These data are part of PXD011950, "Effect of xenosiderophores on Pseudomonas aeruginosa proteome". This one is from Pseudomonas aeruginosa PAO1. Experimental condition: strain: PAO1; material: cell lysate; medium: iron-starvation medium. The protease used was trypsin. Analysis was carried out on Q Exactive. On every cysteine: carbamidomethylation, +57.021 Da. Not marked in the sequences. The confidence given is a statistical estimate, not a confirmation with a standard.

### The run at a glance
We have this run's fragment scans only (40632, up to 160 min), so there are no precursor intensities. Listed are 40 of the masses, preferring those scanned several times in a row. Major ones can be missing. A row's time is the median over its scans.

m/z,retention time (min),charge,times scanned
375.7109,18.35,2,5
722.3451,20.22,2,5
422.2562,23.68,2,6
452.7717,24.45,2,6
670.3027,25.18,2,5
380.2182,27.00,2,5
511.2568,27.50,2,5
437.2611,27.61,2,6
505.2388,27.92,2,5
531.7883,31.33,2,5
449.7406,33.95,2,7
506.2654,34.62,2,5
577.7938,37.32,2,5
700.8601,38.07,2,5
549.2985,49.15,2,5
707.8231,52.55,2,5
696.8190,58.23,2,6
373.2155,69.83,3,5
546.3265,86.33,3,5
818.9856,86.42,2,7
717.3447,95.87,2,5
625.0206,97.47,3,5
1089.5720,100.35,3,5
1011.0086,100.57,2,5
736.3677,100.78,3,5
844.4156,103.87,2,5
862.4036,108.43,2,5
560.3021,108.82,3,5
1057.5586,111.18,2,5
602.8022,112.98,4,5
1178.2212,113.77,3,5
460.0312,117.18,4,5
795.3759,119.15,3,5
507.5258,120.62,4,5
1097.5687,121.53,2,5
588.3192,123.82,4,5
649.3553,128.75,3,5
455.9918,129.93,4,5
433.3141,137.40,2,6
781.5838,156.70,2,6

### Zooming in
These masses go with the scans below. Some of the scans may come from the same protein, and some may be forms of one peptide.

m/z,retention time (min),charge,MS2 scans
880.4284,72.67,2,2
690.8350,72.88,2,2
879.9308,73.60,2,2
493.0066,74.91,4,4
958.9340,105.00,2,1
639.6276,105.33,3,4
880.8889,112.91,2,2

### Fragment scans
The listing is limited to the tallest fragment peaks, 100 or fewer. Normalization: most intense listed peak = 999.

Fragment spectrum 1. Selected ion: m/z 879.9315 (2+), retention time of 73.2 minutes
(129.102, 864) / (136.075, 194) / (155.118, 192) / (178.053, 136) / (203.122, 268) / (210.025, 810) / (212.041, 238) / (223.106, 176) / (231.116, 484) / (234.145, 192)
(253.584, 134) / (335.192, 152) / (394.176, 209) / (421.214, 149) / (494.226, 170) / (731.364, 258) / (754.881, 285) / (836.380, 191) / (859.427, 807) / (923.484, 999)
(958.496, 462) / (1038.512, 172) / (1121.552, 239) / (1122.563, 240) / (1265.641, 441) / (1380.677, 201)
Fragment annotation:
| m/z | ion |
|---|---|
| 234.15 | y2 +SK |
| 335.19 | y3 +T |
| 923.48 | y8 |
| 1038.51 | y9 +D |
| 1265.64 | y11 +LN |
| 1380.68 | y12 +D |
| 754.88 | y13²⁺ +K |
| 494.23 | b4 |
| 836.38 | b7 +LND |
| 129.10 | y1-H2O |
| 223.11 | a2 |
| 136.08 | imm. Y |
Candidate sequences:
* SYKDLNDPQYSITSK: firm, 99%

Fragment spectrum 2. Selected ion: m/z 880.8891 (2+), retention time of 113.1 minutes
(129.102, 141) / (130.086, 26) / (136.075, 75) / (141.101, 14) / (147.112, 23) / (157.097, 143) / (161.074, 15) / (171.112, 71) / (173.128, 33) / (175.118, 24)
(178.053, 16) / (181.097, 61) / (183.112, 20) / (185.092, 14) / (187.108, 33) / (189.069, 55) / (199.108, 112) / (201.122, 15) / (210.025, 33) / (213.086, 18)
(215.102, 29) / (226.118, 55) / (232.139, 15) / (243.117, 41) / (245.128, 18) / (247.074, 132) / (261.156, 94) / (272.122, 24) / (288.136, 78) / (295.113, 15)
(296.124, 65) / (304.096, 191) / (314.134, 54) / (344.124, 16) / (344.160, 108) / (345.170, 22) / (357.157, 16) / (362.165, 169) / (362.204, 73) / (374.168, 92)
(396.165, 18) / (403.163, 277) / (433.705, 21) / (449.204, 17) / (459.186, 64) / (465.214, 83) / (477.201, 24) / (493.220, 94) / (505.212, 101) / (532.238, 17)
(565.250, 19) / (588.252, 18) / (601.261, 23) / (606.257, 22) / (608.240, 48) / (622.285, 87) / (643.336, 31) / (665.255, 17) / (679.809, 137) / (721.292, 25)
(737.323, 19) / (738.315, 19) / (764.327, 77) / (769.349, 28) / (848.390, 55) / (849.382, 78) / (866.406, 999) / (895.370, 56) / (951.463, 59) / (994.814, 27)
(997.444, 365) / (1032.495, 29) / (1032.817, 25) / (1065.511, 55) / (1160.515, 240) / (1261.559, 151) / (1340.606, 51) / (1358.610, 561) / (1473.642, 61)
Fragment annotation:
| m/z | ion |
|---|---|
| 147.11 | y1 +K |
| 261.16 | y2 +N |
| 362.20 | y3 +T |
| 622.29 | y5 +EM |
| 769.35 | y6 +F |
| 866.41 | y7 +P |
| 433.71 | y7²⁺ |
| 997.44 | y8 +M |
| 1160.52 | y9 +Y |
| 1261.56 | y10 +T |
| 1358.61 | y11 +P |
| 679.81 | y11²⁺ |
| 1473.64 | y12 +D |
| 737.32 | y12²⁺ |
| 157.10 | b2 +VG |
| 288.14 | b3 +M |
| 403.16 | b4 +D |
| 601.26 | b6 +PT |
| 764.33 | b7 +Y |
| 895.37 | b8 +M |
| 130.09 | y1-NH3 |
| 848.39 | y7-H2O |
| 849.38 | y7-NH3 |
| 1340.61 | y11-H2O |
| 129.10 | a2 |
| 161.07 | GM-CO internal |
| 171.11 | PT-CO internal |
| 181.10 | PT-H2O internal |
| 185.09 | DP-CO internal |
| 189.07 | GM internal |
| 199.11 | PT internal |
| 213.09 | DP internal |
| 245.13 | PF internal |
| 247.07 | MD internal |
| 296.12 | DPT-H2O internal |
| 304.10 | GMD internal |
| 314.13 | DPT internal |
| 344.12 | MDP internal |
| 374.17 | PFE internal |
| 505.21 | MPFE internal |
| 606.26 | PFEMT internal |
| 136.08 | imm. Y |
Candidate sequences:
* VGMDPTYMPFEMTNK: firm, 99%

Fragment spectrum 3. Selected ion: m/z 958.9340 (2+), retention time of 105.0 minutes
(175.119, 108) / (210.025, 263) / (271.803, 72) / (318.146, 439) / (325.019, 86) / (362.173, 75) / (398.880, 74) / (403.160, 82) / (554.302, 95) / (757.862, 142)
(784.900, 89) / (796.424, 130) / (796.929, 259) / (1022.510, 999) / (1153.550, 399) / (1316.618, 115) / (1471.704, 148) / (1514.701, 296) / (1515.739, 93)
Against scan 2, this peptide measures about 156.09 Da heavier. Recurring here: scan 2's b4. Shifted by that mass, divided by the ion's charge: that scan's y7 to 1022.51 (y8 here), y8 to 1153.55 (y9 here), y9 to 1316.62 (y10 here), y11 to 1514.70 (y12 here), y11²⁺ to 757.86 (y12²⁺ here).
Fragment annotation:
| m/z | ion |
|---|---|
| 175.12 | y1 +R |
| 1022.51 | y8 |
| 1153.55 | y9 +M |
| 1316.62 | y10 +Y |
| 1514.70 | y12 +PT |
| 757.86 | y12²⁺ |
| 403.16 | b4 |
| 362.17 | PTY internal |
Candidate sequences:
* VGMDPTYMPFEMTNKR: good, 90%

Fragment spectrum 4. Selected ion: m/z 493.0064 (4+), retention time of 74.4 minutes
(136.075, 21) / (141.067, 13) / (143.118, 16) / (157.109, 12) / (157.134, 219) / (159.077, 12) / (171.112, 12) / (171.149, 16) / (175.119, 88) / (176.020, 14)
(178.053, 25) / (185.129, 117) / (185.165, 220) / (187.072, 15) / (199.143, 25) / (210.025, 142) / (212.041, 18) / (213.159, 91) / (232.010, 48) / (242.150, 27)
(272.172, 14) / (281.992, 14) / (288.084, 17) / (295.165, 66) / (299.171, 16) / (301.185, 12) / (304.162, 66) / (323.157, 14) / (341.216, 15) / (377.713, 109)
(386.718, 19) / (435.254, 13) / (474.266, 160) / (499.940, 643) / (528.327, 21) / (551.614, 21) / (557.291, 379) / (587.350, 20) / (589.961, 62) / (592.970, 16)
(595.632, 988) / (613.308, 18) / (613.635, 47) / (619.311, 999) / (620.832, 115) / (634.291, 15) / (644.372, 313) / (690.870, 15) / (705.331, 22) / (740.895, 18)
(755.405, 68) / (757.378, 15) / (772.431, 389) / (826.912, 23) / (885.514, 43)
Fragment annotation:
| m/z | ion |
|---|---|
| 175.12 | y1 +R |
| 272.17 | y2 +P |
| 528.33 | y5 +AGK |
| 620.83 | y11²⁺ |
| 499.94 | y13³⁺ +TR |
| 557.29 | y15³⁺ +GD |
| 595.63 | y16³⁺ +D |
| 619.31 | y17³⁺ +A |
| 185.13 | b2 +LA |
| 157.11 | y1-H2O |
| 740.90 | y13-NH3²⁺ |
| 826.91 | y15-NH3²⁺ |
| 157.13 | a2 |
| 159.08 | AD-CO internal |
| 187.07 | AD internal |
| 242.15 | IAG internal |
| 288.08 | DGD internal |
Candidate sequences:
* LADGDTRPGRECIAGKPR: good, 85%

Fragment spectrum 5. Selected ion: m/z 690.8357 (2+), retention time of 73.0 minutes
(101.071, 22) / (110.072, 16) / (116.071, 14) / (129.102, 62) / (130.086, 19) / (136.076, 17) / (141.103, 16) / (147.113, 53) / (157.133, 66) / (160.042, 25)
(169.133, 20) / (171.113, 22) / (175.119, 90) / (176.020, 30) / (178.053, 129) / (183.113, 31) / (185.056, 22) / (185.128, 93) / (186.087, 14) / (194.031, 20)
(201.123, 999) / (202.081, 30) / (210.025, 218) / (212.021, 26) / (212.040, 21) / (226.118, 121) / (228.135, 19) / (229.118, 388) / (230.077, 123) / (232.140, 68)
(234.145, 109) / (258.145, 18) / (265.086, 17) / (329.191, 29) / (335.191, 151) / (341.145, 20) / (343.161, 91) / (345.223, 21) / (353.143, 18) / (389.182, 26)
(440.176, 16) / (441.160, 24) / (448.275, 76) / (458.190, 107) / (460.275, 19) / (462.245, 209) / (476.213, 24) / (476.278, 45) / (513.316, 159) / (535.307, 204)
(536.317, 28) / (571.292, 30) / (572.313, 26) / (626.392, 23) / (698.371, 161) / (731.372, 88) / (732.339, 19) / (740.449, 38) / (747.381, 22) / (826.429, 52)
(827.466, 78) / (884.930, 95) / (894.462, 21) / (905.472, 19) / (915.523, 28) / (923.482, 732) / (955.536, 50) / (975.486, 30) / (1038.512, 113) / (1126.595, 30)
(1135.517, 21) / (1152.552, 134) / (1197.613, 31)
Against scan 1, the neutral mass is about 378.19 Da lighter. Shared peaks include scan 1's y2, y3, y8 and y9. Moved by the same mass: that scan's b7 to 458.19 (b4 here).
Fragment annotation:
| m/z | ion |
|---|---|
| 147.11 | y1 +K |
| 234.15 | y2 +S |
| 335.19 | y3 +T |
| 448.28 | y4 +I |
| 535.31 | y5 +S |
| 698.37 | y6 +Y |
| 826.43 | y7 +Q |
| 923.48 | y8 +P |
| 462.25 | y8²⁺ |
| 1038.51 | y9 +D |
| 1152.55 | y10 +N |
| 229.12 | b2 +DL |
| 343.16 | b3 +N |
| 458.19 | b4 +D |
| 129.10 | y1-H2O |
| 130.09 | y1-NH3 |
| 905.47 | y8-H2O |
| 1135.52 | y10-NH3 |
| 440.18 | b4-H2O |
| 441.16 | b4-NH3 |
| 201.12 | a2 |
| 202.08 | ND-CO internal |
| 226.12 | PQ internal |
| 228.14 | LN internal |
| 230.08 | ND internal |
| 341.15 | DPQ internal |
| 389.18 | PQY internal |
| 476.21 | PQYS internal |
| 101.07 | imm. Q |
| 136.08 | imm. Y |
Candidate sequences:
* DLNDPQYSITSK: firm, 99%

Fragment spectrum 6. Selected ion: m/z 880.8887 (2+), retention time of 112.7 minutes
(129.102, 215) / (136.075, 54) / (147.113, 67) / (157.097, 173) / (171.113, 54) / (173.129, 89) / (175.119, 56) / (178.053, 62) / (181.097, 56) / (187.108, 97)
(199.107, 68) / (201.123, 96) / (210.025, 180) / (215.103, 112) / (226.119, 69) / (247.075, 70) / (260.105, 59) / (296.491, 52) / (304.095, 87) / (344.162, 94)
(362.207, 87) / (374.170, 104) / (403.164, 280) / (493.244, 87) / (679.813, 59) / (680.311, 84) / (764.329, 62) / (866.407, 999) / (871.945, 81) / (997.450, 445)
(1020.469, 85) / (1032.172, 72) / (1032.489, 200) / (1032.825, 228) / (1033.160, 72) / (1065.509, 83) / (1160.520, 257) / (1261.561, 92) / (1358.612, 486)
The same precursor as scan 2 and at about the same time. Recurring here: scan 2's y1, y3, y7, y8, y9, y10, y11 and y11²⁺.
Fragment annotation:
| m/z | ion |
|---|---|
| 147.11 | y1 +K |
| 362.21 | y3 +TN |
| 493.24 | y4 +M |
| 866.41 | y7 +PFE |
| 997.45 | y8 +M |
| 1160.52 | y9 +Y |
| 1261.56 | y10 +T |
| 1358.61 | y11 +P |
| 679.81 | y11²⁺ |
| 157.10 | b2 +VG |
| 403.16 | b4 +MD |
| 764.33 | b7 +PTY |
| 129.10 | a2 |
| 171.11 | PT-CO internal |
| 181.10 | PT-H2O internal |
| 199.11 | PT internal |
| 247.08 | MD internal |
| 304.10 | GMD internal |
| 374.17 | PFE internal |
| 136.08 | imm. Y |
| 680.31 | y11²⁺ iso1 |
Candidate sequences:
* VGMDPTYMPFEMTNK: firm, 99%

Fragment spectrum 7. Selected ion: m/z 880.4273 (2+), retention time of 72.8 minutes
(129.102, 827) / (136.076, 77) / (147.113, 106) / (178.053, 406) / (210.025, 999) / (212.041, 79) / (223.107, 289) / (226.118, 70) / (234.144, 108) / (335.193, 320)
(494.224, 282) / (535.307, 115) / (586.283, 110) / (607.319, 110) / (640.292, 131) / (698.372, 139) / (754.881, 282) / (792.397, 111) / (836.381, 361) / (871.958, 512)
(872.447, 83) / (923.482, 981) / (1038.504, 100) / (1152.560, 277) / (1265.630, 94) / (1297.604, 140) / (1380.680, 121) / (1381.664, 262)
Fragment annotation:
| m/z | ion |
|---|---|
| 147.11 | y1 +K |
| 234.14 | y2 +S |
| 335.19 | y3 +T |
| 535.31 | y5 +SI |
| 698.37 | y6 +Y |
| 923.48 | y8 +PQ |
| 1038.50 | y9 +D |
| 1152.56 | y10 +N |
| 1265.63 | y11 +L |
| 1380.68 | y12 +D |
| 754.88 | y13²⁺ +K |
| 494.22 | b4 |
| 836.38 | b7 +LND |
| 129.10 | y1-H2O |
| 223.11 | a2 |
| 226.12 | PQ internal |
| 136.08 | imm. Y |
Candidate sequences:
* SYKDLNDPQYSITSK isolated at M+1: good, 90%

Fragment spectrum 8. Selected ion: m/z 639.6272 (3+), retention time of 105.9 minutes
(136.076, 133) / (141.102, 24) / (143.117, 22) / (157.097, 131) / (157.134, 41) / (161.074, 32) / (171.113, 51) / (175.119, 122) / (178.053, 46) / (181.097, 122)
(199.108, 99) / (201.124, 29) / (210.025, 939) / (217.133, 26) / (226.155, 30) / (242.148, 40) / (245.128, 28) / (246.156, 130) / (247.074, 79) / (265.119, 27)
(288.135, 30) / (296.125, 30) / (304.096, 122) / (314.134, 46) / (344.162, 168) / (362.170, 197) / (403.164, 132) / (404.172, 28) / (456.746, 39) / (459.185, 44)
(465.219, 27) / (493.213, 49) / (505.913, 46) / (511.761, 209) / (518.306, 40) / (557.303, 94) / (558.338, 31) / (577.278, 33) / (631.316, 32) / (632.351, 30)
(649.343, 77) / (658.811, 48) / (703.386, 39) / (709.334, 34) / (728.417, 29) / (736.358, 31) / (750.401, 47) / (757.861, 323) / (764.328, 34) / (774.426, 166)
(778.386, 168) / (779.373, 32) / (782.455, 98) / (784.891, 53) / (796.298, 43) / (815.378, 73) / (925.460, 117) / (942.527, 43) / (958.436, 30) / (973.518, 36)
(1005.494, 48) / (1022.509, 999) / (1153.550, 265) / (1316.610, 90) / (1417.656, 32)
Same neutral mass as scan 3, at another charge. The peaks in common include that scan's b4, y1, y8, y9, y10 and y12²⁺.
Fragment annotation:
| m/z | ion |
|---|---|
| 175.12 | y1 +R |
| 518.31 | y4 +TNK |
| 649.34 | y5 +M |
| 778.39 | y6 +E |
| 925.46 | y7 +F |
| 1022.51 | y8 +P |
| 511.76 | y8²⁺ |
| 1153.55 | y9 +M |
| 577.28 | y9²⁺ |
| 1316.61 | y10 +Y |
| 658.81 | y10²⁺ |
| 1417.66 | y11 +T |
| 709.33 | y11²⁺ |
| 757.86 | y12²⁺ +P |
| 815.38 | y13²⁺ +D |
| 157.10 | b2 +VG |
| 288.14 | b3 +M |
| 403.16 | b4 +D |
| 764.33 | b7 +PTY |
| 171.11 | PT-CO internal |
| 181.10 | PT-H2O internal |
| 199.11 | PT internal |
| 217.13 | PF-CO internal |
| 245.13 | PF internal |
| 247.07 | MD internal |
| 265.12 | TY internal |
| 296.13 | DPT-H2O internal |
| 304.10 | GMD internal |
| 314.13 | DPT internal |
| 344.16 | PTY-H2O internal |
| 362.17 | PTY internal |
| 493.21 | PTYM internal |
| 136.08 | imm. Y |
Candidate sequences:
* VGMDPTYMPFEMTNKR: firm, 99%

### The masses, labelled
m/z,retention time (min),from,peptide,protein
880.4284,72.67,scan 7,SYKDLNDPQYSITSK isolated at M+1,Probable binding protein component of ABC transporter (Q9HUA7)
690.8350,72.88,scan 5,DLNDPQYSITSK,Probable binding protein component of ABC transporter (Q9HUA7)
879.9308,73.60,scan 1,SYKDLNDPQYSITSK,Probable binding protein component of ABC transporter (Q9HUA7)
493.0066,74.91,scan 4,LADGDTRPGRECIAGKPR,pvdO
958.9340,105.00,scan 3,VGMDPTYMPFEMTNKR,Probable binding protein component of ABC transporter (Q9HUA7)
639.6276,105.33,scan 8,VGMDPTYMPFEMTNKR,Probable binding protein component of ABC transporter (Q9HUA7)
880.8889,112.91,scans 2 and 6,VGMDPTYMPFEMTNK,Probable binding protein component of ABC transporter (Q9HUA7)

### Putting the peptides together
- Scans 1, 2, 3, 5, 6, 7 and 8: 4 peptides of Probable binding protein component of ABC transporter (PA5076, Q9HUA7). These scans cover residues 38-53 and 136-150 of its 266 residues.